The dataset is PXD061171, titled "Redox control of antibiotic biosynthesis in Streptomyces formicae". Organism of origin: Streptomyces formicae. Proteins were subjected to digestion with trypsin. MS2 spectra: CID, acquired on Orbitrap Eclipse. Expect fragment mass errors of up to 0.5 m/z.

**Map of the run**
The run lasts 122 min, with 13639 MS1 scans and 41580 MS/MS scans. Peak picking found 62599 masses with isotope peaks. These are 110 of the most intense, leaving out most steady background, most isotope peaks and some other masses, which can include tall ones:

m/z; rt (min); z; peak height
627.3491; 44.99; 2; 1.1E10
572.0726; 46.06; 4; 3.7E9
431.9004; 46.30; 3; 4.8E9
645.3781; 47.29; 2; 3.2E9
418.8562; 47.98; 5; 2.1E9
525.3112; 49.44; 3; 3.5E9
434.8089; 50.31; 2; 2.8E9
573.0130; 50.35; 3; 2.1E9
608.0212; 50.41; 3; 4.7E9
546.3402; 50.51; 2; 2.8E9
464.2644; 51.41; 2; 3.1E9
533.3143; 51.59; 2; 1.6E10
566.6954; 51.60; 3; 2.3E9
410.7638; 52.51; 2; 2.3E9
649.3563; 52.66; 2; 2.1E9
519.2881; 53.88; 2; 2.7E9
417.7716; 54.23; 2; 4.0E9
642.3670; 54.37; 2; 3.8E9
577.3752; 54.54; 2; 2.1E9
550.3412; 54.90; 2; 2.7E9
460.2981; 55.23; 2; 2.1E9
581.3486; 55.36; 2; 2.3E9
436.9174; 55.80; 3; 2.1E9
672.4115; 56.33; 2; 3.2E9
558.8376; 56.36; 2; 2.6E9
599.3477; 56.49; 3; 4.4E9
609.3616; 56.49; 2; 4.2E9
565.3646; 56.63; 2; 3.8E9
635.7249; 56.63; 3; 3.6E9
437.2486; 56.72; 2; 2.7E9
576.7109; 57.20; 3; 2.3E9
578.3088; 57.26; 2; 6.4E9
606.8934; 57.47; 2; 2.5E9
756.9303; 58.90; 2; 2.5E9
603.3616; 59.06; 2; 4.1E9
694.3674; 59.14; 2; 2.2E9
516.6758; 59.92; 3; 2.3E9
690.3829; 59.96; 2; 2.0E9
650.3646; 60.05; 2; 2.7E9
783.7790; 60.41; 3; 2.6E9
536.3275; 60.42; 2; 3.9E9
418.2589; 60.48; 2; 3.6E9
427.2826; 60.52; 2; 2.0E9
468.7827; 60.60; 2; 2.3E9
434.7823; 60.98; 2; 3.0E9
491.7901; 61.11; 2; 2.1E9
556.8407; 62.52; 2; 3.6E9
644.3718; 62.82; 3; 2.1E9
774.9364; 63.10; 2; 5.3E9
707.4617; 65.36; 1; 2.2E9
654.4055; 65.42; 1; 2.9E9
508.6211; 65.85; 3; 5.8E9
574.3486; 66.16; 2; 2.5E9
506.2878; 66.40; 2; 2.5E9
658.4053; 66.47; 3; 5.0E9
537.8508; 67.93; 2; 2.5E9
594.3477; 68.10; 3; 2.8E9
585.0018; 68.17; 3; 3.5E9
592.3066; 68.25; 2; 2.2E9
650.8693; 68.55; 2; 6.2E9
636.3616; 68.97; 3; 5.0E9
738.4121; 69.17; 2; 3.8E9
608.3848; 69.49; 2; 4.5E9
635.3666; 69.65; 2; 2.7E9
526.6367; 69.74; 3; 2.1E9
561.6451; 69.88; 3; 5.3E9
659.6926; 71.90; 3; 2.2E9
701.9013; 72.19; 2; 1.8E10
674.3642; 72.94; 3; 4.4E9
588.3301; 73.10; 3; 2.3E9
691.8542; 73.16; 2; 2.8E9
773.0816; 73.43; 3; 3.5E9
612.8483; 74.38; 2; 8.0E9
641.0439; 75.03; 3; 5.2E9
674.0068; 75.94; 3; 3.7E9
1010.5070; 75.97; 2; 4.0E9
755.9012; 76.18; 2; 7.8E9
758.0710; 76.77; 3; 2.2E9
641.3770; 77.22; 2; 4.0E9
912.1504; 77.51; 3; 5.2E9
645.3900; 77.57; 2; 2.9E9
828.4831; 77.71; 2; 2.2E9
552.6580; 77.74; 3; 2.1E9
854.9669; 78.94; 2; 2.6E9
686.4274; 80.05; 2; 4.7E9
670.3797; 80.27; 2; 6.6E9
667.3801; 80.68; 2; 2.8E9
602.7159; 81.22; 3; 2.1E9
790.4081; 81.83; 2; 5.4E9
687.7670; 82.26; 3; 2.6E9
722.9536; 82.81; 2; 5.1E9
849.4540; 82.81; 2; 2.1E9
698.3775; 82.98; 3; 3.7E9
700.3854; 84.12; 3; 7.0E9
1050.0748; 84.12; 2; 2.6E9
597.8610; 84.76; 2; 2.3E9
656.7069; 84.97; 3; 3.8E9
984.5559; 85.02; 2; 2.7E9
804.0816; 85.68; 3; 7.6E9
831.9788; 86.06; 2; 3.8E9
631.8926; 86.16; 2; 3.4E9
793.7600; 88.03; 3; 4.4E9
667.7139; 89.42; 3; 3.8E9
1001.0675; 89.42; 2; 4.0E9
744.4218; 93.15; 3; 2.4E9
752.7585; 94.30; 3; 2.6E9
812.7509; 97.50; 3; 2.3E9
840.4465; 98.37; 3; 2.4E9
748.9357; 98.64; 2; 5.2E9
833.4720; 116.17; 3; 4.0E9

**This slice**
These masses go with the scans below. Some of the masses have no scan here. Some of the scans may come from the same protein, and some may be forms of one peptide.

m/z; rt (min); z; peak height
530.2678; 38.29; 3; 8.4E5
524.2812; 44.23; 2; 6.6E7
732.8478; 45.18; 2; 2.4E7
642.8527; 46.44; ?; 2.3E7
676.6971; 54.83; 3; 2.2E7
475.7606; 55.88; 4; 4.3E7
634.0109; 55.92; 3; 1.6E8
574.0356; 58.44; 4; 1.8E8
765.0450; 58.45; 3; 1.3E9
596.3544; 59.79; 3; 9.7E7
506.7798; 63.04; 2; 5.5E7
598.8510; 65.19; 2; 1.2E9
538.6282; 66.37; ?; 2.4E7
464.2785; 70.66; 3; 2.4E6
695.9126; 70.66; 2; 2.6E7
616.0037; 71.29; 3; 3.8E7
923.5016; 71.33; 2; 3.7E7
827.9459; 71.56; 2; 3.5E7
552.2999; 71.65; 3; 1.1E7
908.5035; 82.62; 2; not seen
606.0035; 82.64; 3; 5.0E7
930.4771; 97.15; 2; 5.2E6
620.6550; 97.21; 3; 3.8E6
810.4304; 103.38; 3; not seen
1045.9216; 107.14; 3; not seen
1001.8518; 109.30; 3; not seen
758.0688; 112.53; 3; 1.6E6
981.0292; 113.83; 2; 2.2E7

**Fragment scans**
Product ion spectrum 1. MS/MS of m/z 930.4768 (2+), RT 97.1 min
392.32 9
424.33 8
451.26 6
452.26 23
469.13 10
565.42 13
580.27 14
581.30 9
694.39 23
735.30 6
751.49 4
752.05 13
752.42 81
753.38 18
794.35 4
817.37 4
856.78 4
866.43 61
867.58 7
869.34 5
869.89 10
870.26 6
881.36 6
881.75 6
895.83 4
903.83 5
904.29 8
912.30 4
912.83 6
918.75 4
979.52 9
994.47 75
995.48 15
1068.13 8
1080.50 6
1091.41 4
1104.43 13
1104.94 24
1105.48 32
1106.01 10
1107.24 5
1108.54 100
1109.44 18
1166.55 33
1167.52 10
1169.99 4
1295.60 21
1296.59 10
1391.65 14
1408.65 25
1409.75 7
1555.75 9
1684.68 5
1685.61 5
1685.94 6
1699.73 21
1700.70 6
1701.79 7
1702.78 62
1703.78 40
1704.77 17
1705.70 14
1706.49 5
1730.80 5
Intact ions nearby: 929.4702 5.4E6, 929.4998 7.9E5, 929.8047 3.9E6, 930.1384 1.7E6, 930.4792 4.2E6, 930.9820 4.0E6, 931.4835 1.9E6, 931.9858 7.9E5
Possible peptides:
  (+304.21)-FLEGDLEPGEFFR	very high
Source protein: Integral membrane protein (KY5_1752c, A0A291Q4R6)
Marked peaks:
y3 +FFR	469.13
y6 +PGE	752.42
y7 +E	881.36
y8 +L	994.47
y10 +GD	1166.55
y11 +E	1295.60
y12 +L	1408.65
b1 +(+304.21)-F	452.26
b2 +L	565.42
b3 +E	694.39
b4 +G	751.49
b5 +D	866.43
b6 +L	979.52
b7 +E	1108.54
b10 +PGE	1391.65
b12 +FF	1685.94
y3-H2O	451.26
y4-H2O	580.27
y6-NH3	735.30
y9-H2O	1091.41
a1	424.33
a7	1080.50
y6 M+1	753.38
b5 M+1	867.58
y8 M+1	995.48
y10 M+1	1167.52
y11 M+1	1296.59
y12 M+1	1409.75

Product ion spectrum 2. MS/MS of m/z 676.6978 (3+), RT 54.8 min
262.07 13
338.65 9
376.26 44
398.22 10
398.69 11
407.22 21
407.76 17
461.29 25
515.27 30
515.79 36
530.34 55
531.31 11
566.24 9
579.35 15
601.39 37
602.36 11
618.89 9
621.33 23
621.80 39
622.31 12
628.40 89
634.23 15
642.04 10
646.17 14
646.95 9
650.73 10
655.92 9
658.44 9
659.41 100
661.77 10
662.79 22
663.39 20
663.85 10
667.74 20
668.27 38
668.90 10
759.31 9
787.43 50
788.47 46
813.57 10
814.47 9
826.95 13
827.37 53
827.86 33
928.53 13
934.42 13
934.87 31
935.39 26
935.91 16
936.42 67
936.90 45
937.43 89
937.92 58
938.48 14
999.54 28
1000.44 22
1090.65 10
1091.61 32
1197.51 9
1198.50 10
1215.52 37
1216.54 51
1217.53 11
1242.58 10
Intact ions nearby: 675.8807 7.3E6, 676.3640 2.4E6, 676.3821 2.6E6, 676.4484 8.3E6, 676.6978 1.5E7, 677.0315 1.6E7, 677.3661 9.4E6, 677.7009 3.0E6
Possible peptides:
  (+304.21)-APQWPDSEHPK(+304.21)Q	very high
Source protein: Glyoxalase-like domain-containing protein (KY5_7568, A0A291QM45)
Marked peaks:
y2 +K(+304.21)Q	579.35
y4 +HP	813.57
y4²⁺	407.22
y6²⁺ +SE	515.27
y8²⁺ +PD	621.80
y11²⁺ +PQW	827.37
b1 +(+304.21)-A	376.26
b3 +PQ	601.39
b4 +W	787.43
b6 +PD	999.54
b8 +SE	1215.52
b11³⁺ +HPK(+304.21)	628.40
y3-H2O	658.44
y3-NH3	659.41
b3 M+1	602.36
b6 M+1	1000.44

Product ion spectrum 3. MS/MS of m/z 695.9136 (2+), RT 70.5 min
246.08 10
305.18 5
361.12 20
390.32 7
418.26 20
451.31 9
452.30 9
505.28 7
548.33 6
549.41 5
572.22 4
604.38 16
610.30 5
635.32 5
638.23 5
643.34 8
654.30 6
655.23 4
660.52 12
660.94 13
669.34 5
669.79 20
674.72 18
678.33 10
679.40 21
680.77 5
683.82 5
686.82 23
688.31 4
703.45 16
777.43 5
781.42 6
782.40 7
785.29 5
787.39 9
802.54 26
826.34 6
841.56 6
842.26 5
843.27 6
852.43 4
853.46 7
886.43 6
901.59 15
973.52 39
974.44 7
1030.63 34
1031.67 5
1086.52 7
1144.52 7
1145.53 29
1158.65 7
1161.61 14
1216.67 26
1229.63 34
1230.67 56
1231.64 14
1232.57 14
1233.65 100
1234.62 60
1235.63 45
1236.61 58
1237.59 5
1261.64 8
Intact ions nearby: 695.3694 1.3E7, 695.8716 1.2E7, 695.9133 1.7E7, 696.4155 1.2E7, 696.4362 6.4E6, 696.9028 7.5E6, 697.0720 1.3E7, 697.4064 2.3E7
Possible peptides:
  (+304.21)-LSVVVVEGER	very high
Source protein: Phosphatase (KY5_4167, A0A291QCK8)
Marked peaks:
y3 +GER	361.12
y6 +VVE	688.31
y7 +V	787.39
y8 +V	886.43
y9 +S	973.52
b1 +(+304.21)-L	418.26
b2 +S	505.28
b3 +V	604.38
b4 +V	703.45
b5 +V	802.54
b6 +V	901.59
b7 +E	1030.63
b9 +GE	1216.67
y5-NH3	572.22
a1	390.32
precursor-H2O²⁺	686.82
y9 M+1	974.44
b7 M+1	1031.67

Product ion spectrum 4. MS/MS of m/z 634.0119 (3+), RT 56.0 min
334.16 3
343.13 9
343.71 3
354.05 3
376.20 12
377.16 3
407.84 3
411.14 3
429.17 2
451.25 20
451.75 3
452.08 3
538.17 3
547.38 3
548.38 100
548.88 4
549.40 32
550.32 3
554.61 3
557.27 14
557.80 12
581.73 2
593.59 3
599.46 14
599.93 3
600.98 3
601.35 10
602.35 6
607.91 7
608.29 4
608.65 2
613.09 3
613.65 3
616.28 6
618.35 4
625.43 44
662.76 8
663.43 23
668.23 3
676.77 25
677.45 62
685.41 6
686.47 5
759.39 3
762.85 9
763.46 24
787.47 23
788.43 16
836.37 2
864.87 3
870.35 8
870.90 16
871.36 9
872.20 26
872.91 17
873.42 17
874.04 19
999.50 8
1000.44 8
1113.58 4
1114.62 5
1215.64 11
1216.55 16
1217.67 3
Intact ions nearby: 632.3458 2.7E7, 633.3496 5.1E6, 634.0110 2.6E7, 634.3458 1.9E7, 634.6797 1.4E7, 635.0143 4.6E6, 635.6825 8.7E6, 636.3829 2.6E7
Compared with scan 2, the neutral mass is about 128.06 Da lighter. The peaks in common include scan 2's b1, b3, b4, b6 and b8. Moved by the same mass, divided by the ion's charge: scan 2's y4 to 685.41 (y3 here), y4²⁺ to 343.13 (y3²⁺ here), y8²⁺ to 557.27 (y7²⁺ here), y11²⁺ to 762.85 (y10²⁺ here).
Possible peptides:
  (+304.21)-APQWPDSEHPK(+304.21)	very high
Source protein: Glyoxalase-like domain-containing protein (KY5_7568, A0A291QM45)
Marked peaks:
y2 +PK(+304.21)	548.38
y3 +H	685.41
y3²⁺	343.13
y4²⁺ +E	407.84
y7 +PDS	1113.58
y7²⁺	557.27
y10²⁺ +PQW	762.85
b1 +(+304.21)-A	376.20
b3 +PQ	601.35
b4 +W	787.47
b6 +PD	999.50
b8 +SE	1215.64
b8²⁺	608.29
b9²⁺ +H	676.77
b8-H2O²⁺	599.46
y1 or y5²⁺	451.25
b1 M+1	377.16

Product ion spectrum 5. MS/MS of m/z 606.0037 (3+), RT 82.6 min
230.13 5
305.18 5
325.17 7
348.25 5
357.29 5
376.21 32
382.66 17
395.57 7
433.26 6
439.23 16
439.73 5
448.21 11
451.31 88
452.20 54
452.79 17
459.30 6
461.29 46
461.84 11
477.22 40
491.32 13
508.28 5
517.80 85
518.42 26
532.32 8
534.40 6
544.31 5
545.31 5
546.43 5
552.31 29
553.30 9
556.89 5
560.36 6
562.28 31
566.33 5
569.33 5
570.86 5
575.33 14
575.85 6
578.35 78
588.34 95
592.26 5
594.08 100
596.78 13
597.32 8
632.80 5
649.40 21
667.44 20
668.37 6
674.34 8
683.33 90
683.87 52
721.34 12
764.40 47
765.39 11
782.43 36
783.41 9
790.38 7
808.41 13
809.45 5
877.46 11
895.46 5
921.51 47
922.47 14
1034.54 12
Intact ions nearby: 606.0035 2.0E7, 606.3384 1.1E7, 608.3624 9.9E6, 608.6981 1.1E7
Possible peptides:
  (+304.21)-WTESLLDDTK(+304.21)	very high
Source protein: Diaminobutyrate--2-oxoglutarate transaminase (KY5_5926, A0A291QHI8)
Marked peaks:
y1 +K(+304.21)	451.31
y2 +T	552.31
y3 +D	667.44
y4 +D	782.43
y5 +L	895.46
y5²⁺	448.21
b1 +(+304.21)-W	491.32
b2 +T	592.26
b3 +E	721.34
b4 +S	808.41
b5 +L	921.51
b5²⁺	461.29
b6 +L	1034.54
b6²⁺	517.80
b7²⁺ +D	575.33
b8²⁺ +D	632.80
b9²⁺ +T	683.33
y1-H2O	433.26
y2-H2O	534.40
y3-H2O	649.40
y4-H2O	764.40
y5-H2O	877.46
y5-H2O²⁺	439.23
b4-H2O	790.38
b7-H2O²⁺	566.33
b9-H2O²⁺	674.34
y2 M+1	553.30
y3 M+1	668.37
y4 M+1	783.41
b4 M+1	809.45
b5 M+1	922.47

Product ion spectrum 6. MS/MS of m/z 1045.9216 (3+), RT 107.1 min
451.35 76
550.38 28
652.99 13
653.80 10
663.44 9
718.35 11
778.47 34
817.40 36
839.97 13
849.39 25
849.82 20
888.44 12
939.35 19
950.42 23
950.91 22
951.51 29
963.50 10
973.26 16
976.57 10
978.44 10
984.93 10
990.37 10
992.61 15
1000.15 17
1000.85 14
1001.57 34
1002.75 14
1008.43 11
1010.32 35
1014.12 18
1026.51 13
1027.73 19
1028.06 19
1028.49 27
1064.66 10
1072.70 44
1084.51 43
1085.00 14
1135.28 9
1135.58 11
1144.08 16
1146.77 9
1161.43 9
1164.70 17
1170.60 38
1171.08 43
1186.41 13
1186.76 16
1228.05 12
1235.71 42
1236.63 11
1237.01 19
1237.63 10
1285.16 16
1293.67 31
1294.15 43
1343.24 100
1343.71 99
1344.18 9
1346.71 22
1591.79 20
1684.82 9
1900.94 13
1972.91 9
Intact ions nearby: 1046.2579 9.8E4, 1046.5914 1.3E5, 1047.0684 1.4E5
Possible peptides:
  (+304.21)-DGVAAVALANC(+57.02)TSGPLVATLTADLVK(+304.21)	very high
Source protein: Beta-lactamase (KY5_4029c, A0A291QC29)
Marked peaks:
y1 +K(+304.21)	451.35
y2 +V	550.38
y3 +L	663.44
y4 +D	778.47
y5 +A	849.39
y6 +T	950.42
y8 +TL	1164.70
y9 +A	1235.71
b5	718.35
b6 +V	817.40
b7 +A	888.44
b8 +L	1001.57
b9 +A	1072.70
b10 +N	1186.76
b11 +C(+57.02)	1346.71
b14 +TSG	1591.79
b17 +PLV	1900.94
b17²⁺	950.91
b21²⁺	1144.08
b24²⁺ +ADL	1294.15
b25²⁺ +V	1343.24
y8-H2O	1146.77
b19-H2O²⁺	1028.06
b20-H2O²⁺	1084.51
b21-H2O²⁺	1135.28
b22-H2O²⁺	1170.60
b8 M+1	1002.75
y9 M+1	1236.63

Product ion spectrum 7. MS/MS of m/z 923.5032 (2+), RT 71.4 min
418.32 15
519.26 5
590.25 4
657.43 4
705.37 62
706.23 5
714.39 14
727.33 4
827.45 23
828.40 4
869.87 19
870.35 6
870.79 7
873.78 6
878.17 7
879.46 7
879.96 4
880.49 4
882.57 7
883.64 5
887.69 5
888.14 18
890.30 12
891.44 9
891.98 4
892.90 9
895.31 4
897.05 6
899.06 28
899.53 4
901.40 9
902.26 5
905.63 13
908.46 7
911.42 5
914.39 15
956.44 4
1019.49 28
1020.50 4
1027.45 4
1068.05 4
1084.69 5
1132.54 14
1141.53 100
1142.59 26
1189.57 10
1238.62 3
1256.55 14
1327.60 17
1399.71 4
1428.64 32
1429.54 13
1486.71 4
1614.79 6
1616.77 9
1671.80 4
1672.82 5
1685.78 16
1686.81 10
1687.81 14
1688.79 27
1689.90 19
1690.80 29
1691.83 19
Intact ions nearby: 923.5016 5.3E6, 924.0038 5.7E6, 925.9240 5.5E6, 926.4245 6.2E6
Possible peptides:
  (+304.21)-LTADGGAELGPLSGAGR	very high
Source protein: Beta-lactamase (KY5_4029c, A0A291QC29)
Marked peaks:
y7	657.43
y8 +G	714.39
y9 +L	827.45
y10 +E	956.44
y11 +A	1027.45
y13 +GG	1141.53
y14 +D	1256.55
y15 +A	1327.60
y16 +T	1428.64
b1 +(+304.21)-L	418.32
b2 +T	519.26
b3 +A	590.25
b4 +D	705.37
b7 +GGA	890.30
b8 +E	1019.49
b9 +L	1132.54
b10 +G	1189.57
b12 +PL	1399.71
b13 +S	1486.71
b15 +GA	1614.79
b16 +G	1671.80
y14-H2O	1238.62
precursor-H2O²⁺	914.39
b4 M+1	706.23
y9 M+1	828.40
b8 M+1	1020.50
y13 M+1	1142.59
y16 M+1	1429.54
b16 M+1	1672.82

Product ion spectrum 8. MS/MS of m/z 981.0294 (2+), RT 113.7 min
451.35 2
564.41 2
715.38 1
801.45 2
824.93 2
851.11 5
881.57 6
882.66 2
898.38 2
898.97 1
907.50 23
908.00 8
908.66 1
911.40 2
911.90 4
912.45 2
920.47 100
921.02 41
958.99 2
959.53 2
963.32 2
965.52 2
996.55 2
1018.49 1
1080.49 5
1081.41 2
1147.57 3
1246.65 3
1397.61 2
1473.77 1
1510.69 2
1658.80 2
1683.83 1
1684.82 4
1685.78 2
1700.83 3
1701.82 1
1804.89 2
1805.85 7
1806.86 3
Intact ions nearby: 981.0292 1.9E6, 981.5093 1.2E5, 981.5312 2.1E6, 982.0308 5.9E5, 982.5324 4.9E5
Possible peptides: unknown

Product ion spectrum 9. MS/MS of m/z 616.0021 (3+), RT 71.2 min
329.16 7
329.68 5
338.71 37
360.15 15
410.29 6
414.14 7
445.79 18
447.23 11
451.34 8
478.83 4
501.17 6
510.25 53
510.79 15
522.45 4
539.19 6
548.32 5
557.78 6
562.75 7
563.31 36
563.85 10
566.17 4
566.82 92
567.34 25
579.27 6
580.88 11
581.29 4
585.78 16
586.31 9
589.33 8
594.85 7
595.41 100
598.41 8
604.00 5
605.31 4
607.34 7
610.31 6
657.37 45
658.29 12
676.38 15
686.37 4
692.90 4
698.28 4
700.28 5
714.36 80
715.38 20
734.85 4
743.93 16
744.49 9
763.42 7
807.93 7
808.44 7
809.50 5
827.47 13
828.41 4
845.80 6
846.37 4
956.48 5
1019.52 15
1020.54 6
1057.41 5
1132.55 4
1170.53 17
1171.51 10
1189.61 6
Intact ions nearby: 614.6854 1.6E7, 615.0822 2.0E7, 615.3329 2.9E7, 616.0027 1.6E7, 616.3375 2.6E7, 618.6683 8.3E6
The same neutral mass as scan 7, in a different charge state and at about the same time. Shared peaks include scan 7's b8, b9, b10, y7, y8, y9 and y10.
Possible peptides:
  (+304.21)-LTADGGAELGPLSGAGR	high
Source protein: Beta-lactamase (KY5_4029c, A0A291QC29)
Marked peaks:
y4	360.15
y5 +S	447.23
y7 +PL	657.37
y7²⁺	329.16
y8 +G	714.36
y9 +L	827.47
y9²⁺	414.14
y10 +E	956.48
y10²⁺	478.83
b7²⁺	445.79
b8 +E	1019.52
b8²⁺	510.25
b9 +L	1132.55
b9²⁺	566.82
b10 +G	1189.61
b10²⁺	595.41
b13²⁺ +PLS	743.93
b15²⁺ +GA	807.93
b9-H2O²⁺	557.78
b10-H2O²⁺	586.31
b13-H2O²⁺	734.85
b14-H2O²⁺	763.42
y7 M+1	658.29
y8 M+1	715.38
y9 M+1	828.41
b8 M+1	1020.54

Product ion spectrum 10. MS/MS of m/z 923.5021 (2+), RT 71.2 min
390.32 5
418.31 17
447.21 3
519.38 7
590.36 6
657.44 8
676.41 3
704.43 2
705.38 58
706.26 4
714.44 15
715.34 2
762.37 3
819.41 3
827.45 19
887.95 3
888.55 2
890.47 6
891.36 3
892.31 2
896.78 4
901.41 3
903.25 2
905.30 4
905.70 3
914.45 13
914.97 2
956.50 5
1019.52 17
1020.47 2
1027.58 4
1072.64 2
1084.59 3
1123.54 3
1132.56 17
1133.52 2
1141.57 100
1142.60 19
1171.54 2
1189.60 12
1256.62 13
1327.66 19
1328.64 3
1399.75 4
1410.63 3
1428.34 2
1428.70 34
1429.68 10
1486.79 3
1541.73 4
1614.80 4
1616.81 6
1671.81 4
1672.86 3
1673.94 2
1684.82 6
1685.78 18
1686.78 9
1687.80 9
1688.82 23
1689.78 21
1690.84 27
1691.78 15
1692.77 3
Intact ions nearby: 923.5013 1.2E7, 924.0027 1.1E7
The same precursor as scan 7 and at about the same time. The peaks in common include that scan's y8, y9, y10, y11, y13, y14, y15 and y16.
Possible peptides:
  (+304.21)-LTADGGAELGPLSGAGR	very high
Source protein: Beta-lactamase (KY5_4029c, A0A291QC29)
Marked peaks:
y5	447.21
y7 +PL	657.44
y8 +G	714.44
y9 +L	827.45
y10 +E	956.50
y11 +A	1027.58
y12 +G	1084.59
y13 +G	1141.57
y14 +D	1256.62
y15 +A	1327.66
y16 +T	1428.70
b1 +(+304.21)-L	418.31
b2 +T	519.38
b3 +A	590.36
b4 +D	705.38
b5 +G	762.37
b6 +G	819.41
b7 +A	890.47
b8 +E	1019.52
b9 +L	1132.56
b10 +G	1189.60
b12 +PL	1399.75
b13 +S	1486.79
b15 +GA	1614.80
b16 +G	1671.81
y13-H2O	1123.54
y16-H2O	1410.63
b10-H2O	1171.54
a1	390.32
precursor-H2O²⁺	914.45
b4 M+1	706.26
y8 M+1	715.34
b7 M+1	891.36
b8 M+1	1020.47
b9 M+1	1133.52
y13 M+1	1142.60
y15 M+1	1328.64
y16 M+1	1429.68
b16 M+1	1672.86

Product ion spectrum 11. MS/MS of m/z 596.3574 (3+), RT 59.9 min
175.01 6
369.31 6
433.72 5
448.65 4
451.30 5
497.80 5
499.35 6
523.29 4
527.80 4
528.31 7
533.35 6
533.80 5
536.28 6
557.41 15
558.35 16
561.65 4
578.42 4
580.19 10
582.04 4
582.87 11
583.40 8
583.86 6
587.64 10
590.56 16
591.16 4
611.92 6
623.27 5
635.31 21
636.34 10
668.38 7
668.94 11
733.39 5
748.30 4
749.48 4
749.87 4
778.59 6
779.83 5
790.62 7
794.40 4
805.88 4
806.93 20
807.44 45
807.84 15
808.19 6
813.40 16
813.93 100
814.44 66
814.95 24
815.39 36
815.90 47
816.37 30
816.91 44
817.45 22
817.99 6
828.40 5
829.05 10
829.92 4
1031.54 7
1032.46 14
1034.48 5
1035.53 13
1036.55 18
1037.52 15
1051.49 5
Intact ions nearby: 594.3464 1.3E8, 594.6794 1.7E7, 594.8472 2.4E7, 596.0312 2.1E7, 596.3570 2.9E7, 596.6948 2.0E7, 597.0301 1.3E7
Possible peptides:
  (+304.21)-K(+304.21)GTVAVGLYDR	high
Source protein: Beta-lactamase (KY5_2906c, A0A291Q913)
Marked peaks:
y1 +R	175.01
y5	623.27
b1²⁺ +(+304.21)-K(+304.21)	369.31
b2 +G	794.40
b5²⁺ +TVA	533.35
b6²⁺ +V	582.87
b10²⁺	807.44
precursor-H2O³⁺	590.56

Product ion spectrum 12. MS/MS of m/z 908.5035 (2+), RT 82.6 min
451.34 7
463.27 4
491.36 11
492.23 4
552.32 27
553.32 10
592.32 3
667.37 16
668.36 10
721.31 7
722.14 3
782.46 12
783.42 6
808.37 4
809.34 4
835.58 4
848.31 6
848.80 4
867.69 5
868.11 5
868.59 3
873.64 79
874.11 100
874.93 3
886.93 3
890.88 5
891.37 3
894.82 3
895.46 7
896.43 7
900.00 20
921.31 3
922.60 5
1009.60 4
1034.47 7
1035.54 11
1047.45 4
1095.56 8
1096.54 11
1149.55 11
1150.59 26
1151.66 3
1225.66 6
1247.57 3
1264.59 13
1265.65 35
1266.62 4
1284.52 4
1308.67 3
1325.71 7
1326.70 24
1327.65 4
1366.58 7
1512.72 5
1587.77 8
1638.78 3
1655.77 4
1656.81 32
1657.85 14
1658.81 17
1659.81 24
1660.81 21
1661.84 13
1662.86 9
Same neutral mass as scan 5, in a different charge state and at about the same time. The peaks in common include scan 5's b4, b5, b6, y1, y2, y3, y4 and y5.
Possible peptides:
  (+304.21)-WTESLLDDTK(+304.21)	very high
Source protein: Diaminobutyrate--2-oxoglutarate transaminase (KY5_5926, A0A291QHI8)
Marked peaks:
y1 +K(+304.21)	451.34
y2 +T	552.32
y3 +D	667.37
y4 +D	782.46
y5 +L	895.46
y7 +SL	1095.56
y9 +TE	1325.71
b1 +(+304.21)-W	491.36
b2 +T	592.32
b3 +E	721.31
b4 +S	808.37
b5 +L	921.31
b6 +L	1034.47
b7 +D	1149.55
b8 +D	1264.59
y9-NH3	1308.67
b8-NH3	1247.57
a1	463.27
b1 M+1	492.23
y2 M+1	553.32
b3 M+1	722.14
y4 M+1	783.42

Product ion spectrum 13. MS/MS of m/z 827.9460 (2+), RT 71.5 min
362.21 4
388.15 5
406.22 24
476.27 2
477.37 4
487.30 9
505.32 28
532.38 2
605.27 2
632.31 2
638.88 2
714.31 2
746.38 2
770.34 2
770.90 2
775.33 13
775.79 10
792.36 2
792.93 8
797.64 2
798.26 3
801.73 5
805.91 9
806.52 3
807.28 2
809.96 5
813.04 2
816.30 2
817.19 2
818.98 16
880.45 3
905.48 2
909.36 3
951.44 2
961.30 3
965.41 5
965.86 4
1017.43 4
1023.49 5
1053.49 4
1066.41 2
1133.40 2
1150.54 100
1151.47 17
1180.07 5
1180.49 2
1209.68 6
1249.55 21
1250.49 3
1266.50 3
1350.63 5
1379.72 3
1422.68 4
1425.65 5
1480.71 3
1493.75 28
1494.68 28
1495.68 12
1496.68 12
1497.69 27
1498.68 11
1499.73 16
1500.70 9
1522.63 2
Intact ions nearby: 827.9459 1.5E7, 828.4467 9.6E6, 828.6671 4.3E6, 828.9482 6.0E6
Possible peptides:
  (+304.21)-TVPGSGGYWGLTR	very high
Source protein: Beta-lactamase (KY5_2906c, A0A291Q913)
Marked peaks:
y5	632.31
y8 +GGY	909.36
y10 +GS	1053.49
y11 +P	1150.54
y12 +V	1249.55
b1 +(+304.21)-T	406.22
b2 +V	505.32
b5 +PGS	746.38
b8 +GGY	1023.49
b9 +W	1209.68
b10 +G	1266.50
b11 +L	1379.72
b12 +T	1480.71
b2-H2O	487.30
a2	477.37
precursor-H2O²⁺	818.98
y11 M+1	1151.47
y12 M+1	1250.49

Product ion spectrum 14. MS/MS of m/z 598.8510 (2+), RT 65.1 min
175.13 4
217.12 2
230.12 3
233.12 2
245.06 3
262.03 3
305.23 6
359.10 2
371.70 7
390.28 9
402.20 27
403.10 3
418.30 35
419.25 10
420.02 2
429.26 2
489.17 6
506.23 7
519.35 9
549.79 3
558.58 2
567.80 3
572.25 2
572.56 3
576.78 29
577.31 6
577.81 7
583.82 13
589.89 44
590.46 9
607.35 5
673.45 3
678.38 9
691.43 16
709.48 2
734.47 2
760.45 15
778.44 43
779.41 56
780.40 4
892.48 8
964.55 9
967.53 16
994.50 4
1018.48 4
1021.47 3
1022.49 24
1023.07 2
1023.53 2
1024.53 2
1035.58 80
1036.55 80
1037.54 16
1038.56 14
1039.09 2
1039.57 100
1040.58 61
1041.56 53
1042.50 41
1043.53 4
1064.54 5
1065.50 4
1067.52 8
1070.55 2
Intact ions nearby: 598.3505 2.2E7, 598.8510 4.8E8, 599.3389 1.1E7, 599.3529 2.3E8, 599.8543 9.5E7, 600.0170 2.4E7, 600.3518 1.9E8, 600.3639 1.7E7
Possible peptides:
  (+304.21)-LTATSPFR	very high
Source protein: Phosphatase (KY5_4167, A0A291QCK8)
Marked peaks:
y1 +R	175.13
y3 +PF	419.25
y4 +S	506.23
y5 +T	607.35
y6 +A	678.38
y7 +T	779.41
b1 +(+304.21)-L	418.30
b2 +T	519.35
b4 +AT	691.43
b5 +S	778.44
b7 +PF	1022.49
y2-NH3	305.23
y3-NH3	402.20
y4-NH3	489.17
b4-H2O	673.45
b5-H2O	760.45
a1	390.28
precursor-H2O²⁺	589.89
y3-NH3 M+1	403.10
y7 M+1	780.40

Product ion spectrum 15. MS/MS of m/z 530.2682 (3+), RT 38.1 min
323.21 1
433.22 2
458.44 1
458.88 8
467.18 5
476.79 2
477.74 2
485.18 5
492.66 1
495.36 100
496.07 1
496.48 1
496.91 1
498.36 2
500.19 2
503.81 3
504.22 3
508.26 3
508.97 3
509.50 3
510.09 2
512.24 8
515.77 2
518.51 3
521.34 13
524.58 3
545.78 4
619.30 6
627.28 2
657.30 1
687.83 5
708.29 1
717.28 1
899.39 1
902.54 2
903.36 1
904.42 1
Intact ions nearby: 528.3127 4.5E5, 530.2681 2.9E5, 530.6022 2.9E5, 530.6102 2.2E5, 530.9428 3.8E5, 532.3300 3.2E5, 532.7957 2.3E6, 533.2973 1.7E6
Possible peptides: unknown

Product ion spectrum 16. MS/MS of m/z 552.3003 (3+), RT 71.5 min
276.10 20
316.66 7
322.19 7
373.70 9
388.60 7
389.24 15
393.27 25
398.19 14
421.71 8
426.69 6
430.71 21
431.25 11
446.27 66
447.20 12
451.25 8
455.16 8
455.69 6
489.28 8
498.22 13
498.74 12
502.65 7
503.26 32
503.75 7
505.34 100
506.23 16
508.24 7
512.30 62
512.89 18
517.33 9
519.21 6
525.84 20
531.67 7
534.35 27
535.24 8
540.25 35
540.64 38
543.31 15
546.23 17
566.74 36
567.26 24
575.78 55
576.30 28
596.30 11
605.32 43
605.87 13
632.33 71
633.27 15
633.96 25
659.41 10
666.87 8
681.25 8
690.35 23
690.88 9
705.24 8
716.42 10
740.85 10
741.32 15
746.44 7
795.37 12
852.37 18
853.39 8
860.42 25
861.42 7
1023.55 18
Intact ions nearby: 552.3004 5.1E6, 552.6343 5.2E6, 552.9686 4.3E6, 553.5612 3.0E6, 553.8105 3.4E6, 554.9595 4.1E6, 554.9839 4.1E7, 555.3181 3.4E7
Same neutral mass as scan 13, in a different charge state and at about the same time. Shared peaks include that scan's b2, b5, b8 and y5.
Possible peptides:
  (+304.21)-TVPGSGGYWGLTR	very high
Source protein: Beta-lactamase (KY5_2906c, A0A291Q913)
Marked peaks:
y2 +TR	276.10
y3 +L	389.24
y4 +G	446.27
y5 +W	632.33
y5²⁺	316.66
y6 +Y	795.37
y6²⁺	398.19
y7 +G	852.37
y7²⁺	426.69
y8²⁺ +G	455.16
y9²⁺ +S	498.74
y11²⁺ +PG	575.78
b2 +(+304.21)-TV	505.34
b4 +PG	659.41
b5 +S	746.44
b7 +GG	860.42
b7²⁺	430.71
b8 +Y	1023.55
b8²⁺	512.30
b9²⁺ +W	605.32
b10²⁺ +G	633.96
b11²⁺ +L	690.35
b12²⁺ +T	740.85
b6-H2O²⁺	393.27
b7-H2O²⁺	421.71
b8-H2O²⁺	503.26
b9-H2O²⁺	596.30
y4 M+1	447.20
b2 M+1	506.23
y5 M+1	633.27
y7 M+1	853.39
b7 M+1	861.42

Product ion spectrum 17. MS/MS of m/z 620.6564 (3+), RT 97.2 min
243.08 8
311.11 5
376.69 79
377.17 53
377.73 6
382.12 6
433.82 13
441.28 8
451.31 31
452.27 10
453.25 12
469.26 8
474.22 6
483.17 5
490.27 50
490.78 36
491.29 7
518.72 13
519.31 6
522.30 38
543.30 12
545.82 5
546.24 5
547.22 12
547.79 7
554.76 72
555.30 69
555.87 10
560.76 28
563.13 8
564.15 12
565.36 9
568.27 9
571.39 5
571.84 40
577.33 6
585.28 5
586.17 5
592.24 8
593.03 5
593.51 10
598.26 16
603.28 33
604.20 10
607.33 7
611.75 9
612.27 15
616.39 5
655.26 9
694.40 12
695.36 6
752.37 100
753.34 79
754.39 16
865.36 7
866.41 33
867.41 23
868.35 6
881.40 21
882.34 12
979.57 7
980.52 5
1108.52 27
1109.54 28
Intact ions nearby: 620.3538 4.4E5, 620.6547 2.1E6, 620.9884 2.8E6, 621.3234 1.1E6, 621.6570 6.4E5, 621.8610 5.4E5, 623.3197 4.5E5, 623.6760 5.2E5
The same neutral mass as scan 1, at another charge and at about the same time. Shared peaks include scan 1's b3, b5, b6, b7, y3, y6 and y7.
Possible peptides:
  (+304.21)-FLEGDLEPGEFFR	very high
Source protein: Integral membrane protein (KY5_1752c, A0A291Q4R6)
Marked peaks:
y3 +FFR	469.26
y4 +E	598.26
y5 +G	655.26
y6 +P	752.37
y6²⁺	376.69
y7 +E	881.40
y7²⁺	441.28
y9 +DL	1109.54
b3 +(+304.21)-FLE	694.40
b5 +GD	866.41
b5²⁺	433.82
b6 +L	979.57
b6²⁺	490.27
b7 +E	1108.52
b7²⁺	554.76
b8²⁺ +P	603.28
y3-H2O	451.31
b7-H2O²⁺	545.82
b3 M+1	695.36
b5 M+1	867.41
y7 M+1	882.34
b6 M+1	980.52

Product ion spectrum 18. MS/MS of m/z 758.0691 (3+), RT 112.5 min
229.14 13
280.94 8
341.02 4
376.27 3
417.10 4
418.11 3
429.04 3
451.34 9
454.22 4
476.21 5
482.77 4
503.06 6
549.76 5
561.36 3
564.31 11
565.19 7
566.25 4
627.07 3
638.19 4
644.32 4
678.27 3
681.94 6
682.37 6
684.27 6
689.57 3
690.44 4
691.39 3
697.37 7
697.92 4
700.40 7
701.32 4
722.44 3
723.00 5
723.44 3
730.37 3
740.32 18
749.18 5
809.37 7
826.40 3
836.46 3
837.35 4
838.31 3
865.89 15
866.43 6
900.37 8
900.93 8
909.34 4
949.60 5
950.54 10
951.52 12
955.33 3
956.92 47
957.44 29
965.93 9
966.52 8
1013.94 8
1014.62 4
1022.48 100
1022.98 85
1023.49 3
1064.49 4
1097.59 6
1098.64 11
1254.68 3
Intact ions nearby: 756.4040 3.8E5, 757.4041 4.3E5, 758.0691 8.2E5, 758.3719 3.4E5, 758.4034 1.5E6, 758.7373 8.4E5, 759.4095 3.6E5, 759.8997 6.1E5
Possible peptides:
  (+304.21)-AQAGQFGYNNDFLSLLPL	low
Source protein: Phosphatase (KY5_4167, A0A291QCK8), if the peptide is right
Marked peaks:
y2 +PL	229.14
b1 +(+304.21)-A	376.27
b12²⁺	809.37
b13²⁺ +L	865.89
b15²⁺ +SL	965.93
b16²⁺ +L	1022.48
b15-H2O²⁺	956.92
b8²⁺ or y10-H2O²⁺	564.31
b16-H2O²⁺ or b16-NH3²⁺	1013.94

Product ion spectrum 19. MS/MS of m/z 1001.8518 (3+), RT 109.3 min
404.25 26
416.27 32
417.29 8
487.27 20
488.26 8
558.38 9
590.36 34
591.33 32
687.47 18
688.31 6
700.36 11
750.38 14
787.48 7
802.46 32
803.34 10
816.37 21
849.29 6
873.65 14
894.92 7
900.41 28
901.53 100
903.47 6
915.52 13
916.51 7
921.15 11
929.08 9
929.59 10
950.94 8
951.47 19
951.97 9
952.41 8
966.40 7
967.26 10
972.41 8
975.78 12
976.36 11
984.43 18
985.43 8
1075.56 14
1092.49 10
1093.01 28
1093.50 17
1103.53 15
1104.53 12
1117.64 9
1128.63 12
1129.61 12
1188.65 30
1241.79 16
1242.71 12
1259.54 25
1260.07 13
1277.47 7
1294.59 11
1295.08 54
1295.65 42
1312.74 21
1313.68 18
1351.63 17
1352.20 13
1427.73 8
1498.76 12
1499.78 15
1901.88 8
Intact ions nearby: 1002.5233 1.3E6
Possible peptides:
  (+304.21)-VPQAEWLLADAC(+57.02)EITSLDEAALQR	very high
Source protein: TrkA family potassium uptake protein (J4032_09535, A0ABY3WHW6)
Marked peaks:
y3 +LQR	416.27
y4 +A	487.27
y5 +A	558.38
y6 +E	687.47
y7 +D	802.46
y8 +L	915.52
y10 +TS	1103.53
b1 +(+304.21)-V	404.25
b4 +PQA	700.36
b7 +EWL	1128.63
b8 +L	1241.79
b9 +A	1312.74
b10 +D	1427.73
b11 +A	1498.76
b13²⁺ +C(+57.02)E	894.92
b14²⁺ +I	951.47
b20²⁺	1259.54
b21²⁺ +A	1295.08
b22²⁺ +L	1351.63
y9-H2O	984.43
y17-H2O²⁺	929.59
b9-NH3	1295.65
b17-H2O²⁺	1092.49
y3 M+1	417.29
y4 M+1	488.26
y6 M+1	688.31
y7 M+1	803.34
y8 M+1	916.51
y9-H2O M+1	985.43
y10 M+1	1104.53
b8 M+1	1242.71
b9 M+1	1313.68

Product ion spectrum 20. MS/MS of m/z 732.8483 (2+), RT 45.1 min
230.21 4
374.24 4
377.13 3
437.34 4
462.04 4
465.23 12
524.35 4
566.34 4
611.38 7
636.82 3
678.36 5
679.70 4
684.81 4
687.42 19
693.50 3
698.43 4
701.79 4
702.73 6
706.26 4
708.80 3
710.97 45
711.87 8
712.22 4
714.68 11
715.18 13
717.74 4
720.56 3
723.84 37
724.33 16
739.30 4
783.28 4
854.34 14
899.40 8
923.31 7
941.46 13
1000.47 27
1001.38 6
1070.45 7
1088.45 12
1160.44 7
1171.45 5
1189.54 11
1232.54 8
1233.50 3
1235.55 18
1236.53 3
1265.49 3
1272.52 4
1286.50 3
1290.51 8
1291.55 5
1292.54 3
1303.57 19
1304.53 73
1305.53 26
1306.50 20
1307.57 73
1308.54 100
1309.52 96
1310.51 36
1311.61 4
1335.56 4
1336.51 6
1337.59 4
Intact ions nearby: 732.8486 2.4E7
Possible peptides:
  (+304.21)-C(+57.02)TC(+57.02)GASFTTR	very high
Source protein: Large ribosomal subunit protein bL31 (rpmE, A0ABY3WIP3)
Marked peaks:
y3 +TTR	377.13
y4 +F	524.35
y5 +S	611.38
y7 +GA	739.30
y8 +C(+57.02)	899.40
y9 +T	1000.47
b1 +(+304.21)-C(+57.02)	465.23
b2 +T	566.34
b4 +C(+57.02)G	783.28
b5 +A	854.34
b6 +S	941.46
b7 +F	1088.45
b8 +T	1189.54
b9 +T	1290.51
b6-H2O	923.31
b7-H2O	1070.45
b8-H2O	1171.45
b9-H2O	1272.52
a1	437.34
a3	698.43
precursor-H2O²⁺	723.84
y9 M+1	1001.38
b9 M+1	1291.55

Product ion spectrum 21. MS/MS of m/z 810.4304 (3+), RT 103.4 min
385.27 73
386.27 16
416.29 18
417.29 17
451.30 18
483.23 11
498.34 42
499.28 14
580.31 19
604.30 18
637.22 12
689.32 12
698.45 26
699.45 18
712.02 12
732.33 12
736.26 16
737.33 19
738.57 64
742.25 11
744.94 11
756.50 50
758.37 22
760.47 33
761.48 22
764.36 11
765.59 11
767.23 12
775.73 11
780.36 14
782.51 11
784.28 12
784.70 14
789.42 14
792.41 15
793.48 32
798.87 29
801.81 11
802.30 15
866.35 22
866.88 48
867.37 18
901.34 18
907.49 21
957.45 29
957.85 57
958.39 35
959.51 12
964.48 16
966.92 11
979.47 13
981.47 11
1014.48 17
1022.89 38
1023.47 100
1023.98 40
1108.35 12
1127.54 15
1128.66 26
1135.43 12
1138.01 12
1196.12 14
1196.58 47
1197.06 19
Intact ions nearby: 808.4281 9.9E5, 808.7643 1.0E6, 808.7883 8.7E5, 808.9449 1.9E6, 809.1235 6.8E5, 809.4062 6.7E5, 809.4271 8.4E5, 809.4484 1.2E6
Possible peptides:
  (+304.21)-AQAGQFGYN(+0.98)NDFLSLLPLR	low
  (+304.21)-AQAGQFGYNN(+0.98)DFLSLLPLR	very low
Localization is not certain.
Source protein: Phosphatase (KY5_4167, A0A291QCK8)
Marked peaks under the best match:
y3 +PLR	385.27
y4 +L	498.34
y6 +SL	698.45
b5	760.47
b6 +F	907.49
b7 +G	964.48
b8 +Y	1127.54
b11²⁺ +N(+0.98)ND	736.26
b13²⁺ +FL	866.88
b16²⁺ +SLL	1023.47
y7-H2O	793.48
y3 M+1	386.27
y4 M+1	499.28

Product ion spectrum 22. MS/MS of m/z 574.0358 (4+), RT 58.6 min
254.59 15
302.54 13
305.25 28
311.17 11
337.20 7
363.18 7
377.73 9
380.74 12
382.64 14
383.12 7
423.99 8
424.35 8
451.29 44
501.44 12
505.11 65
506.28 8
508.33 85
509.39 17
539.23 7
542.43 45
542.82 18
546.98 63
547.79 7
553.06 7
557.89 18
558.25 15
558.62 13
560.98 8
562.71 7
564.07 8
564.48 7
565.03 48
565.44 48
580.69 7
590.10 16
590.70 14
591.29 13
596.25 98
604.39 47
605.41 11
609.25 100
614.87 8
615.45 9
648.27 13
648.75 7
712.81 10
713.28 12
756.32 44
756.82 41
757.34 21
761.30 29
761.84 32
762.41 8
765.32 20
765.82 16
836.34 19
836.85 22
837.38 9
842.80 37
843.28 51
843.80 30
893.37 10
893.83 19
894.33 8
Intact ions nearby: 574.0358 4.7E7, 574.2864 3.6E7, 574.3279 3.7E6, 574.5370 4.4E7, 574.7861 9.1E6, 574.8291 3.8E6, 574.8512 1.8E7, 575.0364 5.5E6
Possible peptides:
  (+304.21)-AEVC(+57.02)SEC(+57.02)HPFYTGK(+304.21)	very high
Source protein: Large ribosomal subunit protein bL31 (rpmE, A0ABY3WIP3)
Marked peaks:
y1 +K(+304.21)	451.29
y2 +G	508.33
y3 +T	609.25
y3²⁺	305.25
y10²⁺	765.32
y11³⁺ +C(+57.02)	564.07
b2 +(+304.21)-AE	505.11
b3 +V	604.39
b10²⁺	761.84
b11²⁺ +Y	843.28
b12²⁺ +T	893.83
b2 M+1	506.28
y2 M+1	509.39
b3 M+1	605.41

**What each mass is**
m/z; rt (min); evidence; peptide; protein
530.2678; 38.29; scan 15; no label; -
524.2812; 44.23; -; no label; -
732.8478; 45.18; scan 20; (+304.21)-C(+57.02)TC(+57.02)GASFTTR; rpmE
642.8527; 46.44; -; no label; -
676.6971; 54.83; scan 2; (+304.21)-APQWPDSEHPK(+304.21)Q; Glyoxalase-like domain-containing protein (A0A291QM45)
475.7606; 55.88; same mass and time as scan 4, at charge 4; (+304.21)-APQWPDSEHPK(+304.21); Glyoxalase-like domain-containing protein (A0A291QM45)
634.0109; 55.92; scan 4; (+304.21)-APQWPDSEHPK(+304.21); Glyoxalase-like domain-containing protein (A0A291QM45)
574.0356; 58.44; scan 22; (+304.21)-AEVC(+57.02)SEC(+57.02)HPFYTGK(+304.21); rpmE
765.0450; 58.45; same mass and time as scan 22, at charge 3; (+304.21)-AEVC(+57.02)SEC(+57.02)HPFYTGK(+304.21); rpmE
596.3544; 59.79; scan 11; (+304.21)-K(+304.21)GTVAVGLYDR; Beta-lactamase (A0A291Q913)
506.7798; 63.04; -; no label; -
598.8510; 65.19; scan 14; (+304.21)-LTATSPFR; Phosphatase (A0A291QCK8)
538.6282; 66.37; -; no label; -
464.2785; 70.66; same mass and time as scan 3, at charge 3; (+304.21)-LSVVVVEGER; Phosphatase (A0A291QCK8)
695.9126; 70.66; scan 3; (+304.21)-LSVVVVEGER; Phosphatase (A0A291QCK8)
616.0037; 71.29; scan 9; (+304.21)-LTADGGAELGPLSGAGR; Beta-lactamase (A0A291QC29)
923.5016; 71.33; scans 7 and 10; (+304.21)-LTADGGAELGPLSGAGR; Beta-lactamase (A0A291QC29)
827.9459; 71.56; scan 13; (+304.21)-TVPGSGGYWGLTR; Beta-lactamase (A0A291Q913)
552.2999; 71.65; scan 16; (+304.21)-TVPGSGGYWGLTR; Beta-lactamase (A0A291Q913)
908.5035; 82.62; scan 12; (+304.21)-WTESLLDDTK(+304.21); Diaminobutyrate--2-oxoglutarate transaminase (A0A291QHI8)
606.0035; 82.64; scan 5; (+304.21)-WTESLLDDTK(+304.21); Diaminobutyrate--2-oxoglutarate transaminase (A0A291QHI8)
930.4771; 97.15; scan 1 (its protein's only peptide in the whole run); (+304.21)-FLEGDLEPGEFFR; Integral membrane protein (A0A291Q4R6) (rests on one peptide)
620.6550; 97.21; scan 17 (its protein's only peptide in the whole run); (+304.21)-FLEGDLEPGEFFR; Integral membrane protein (A0A291Q4R6) (rests on one peptide)
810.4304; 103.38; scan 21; (+304.21)-AQAGQFGYN(+0.98)NDFLSLLPLR (site uncertain); Phosphatase (A0A291QCK8)
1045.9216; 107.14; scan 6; (+304.21)-DGVAAVALANC(+57.02)TSGPLVATLTADLVK(+304.21); Beta-lactamase (A0A291QC29)
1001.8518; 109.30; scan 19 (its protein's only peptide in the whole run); (+304.21)-VPQAEWLLADAC(+57.02)EITSLDEAALQR; TrkA family potassium uptake protein (A0ABY3WHW6) (rests on one peptide)
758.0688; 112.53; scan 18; (+304.21)-AQAGQFGYNNDFLSLLPL (uncertain); Phosphatase (A0A291QCK8), if the peptide is right
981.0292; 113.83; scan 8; no label; -

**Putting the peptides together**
- Scans 2 and 4: 2 peptides of Glyoxalase-like domain-containing protein (KY5_7568, A0A291QM45). These scans cover residues 57-68 of its 136 residues.
- Scans 3, 14 and 21: 3 peptides of Phosphatase (KY5_4167, A0A291QCK8). These scans cover residues 151-169, 212-221 and 238-245 of its 699 residues. Scan 18 may belong here too.
- Scans 6, 7, 9 and 10: 2 peptides of Beta-lactamase (KY5_4029c, A0A291QC29). These scans cover residues 309-334 and 375-391 of its 459 residues.
- Scans 11, 13 and 16: 2 peptides of Beta-lactamase (KY5_2906c, A0A291Q913). These scans cover residues 67-77 and 160-172 of its 308 residues.
- Scans 20 and 22: 2 peptides of Large ribosomal subunit protein bL31 (rpmE, A0ABY3WIP3). These scans cover residues 16-25 and 35-48 of its 74 residues.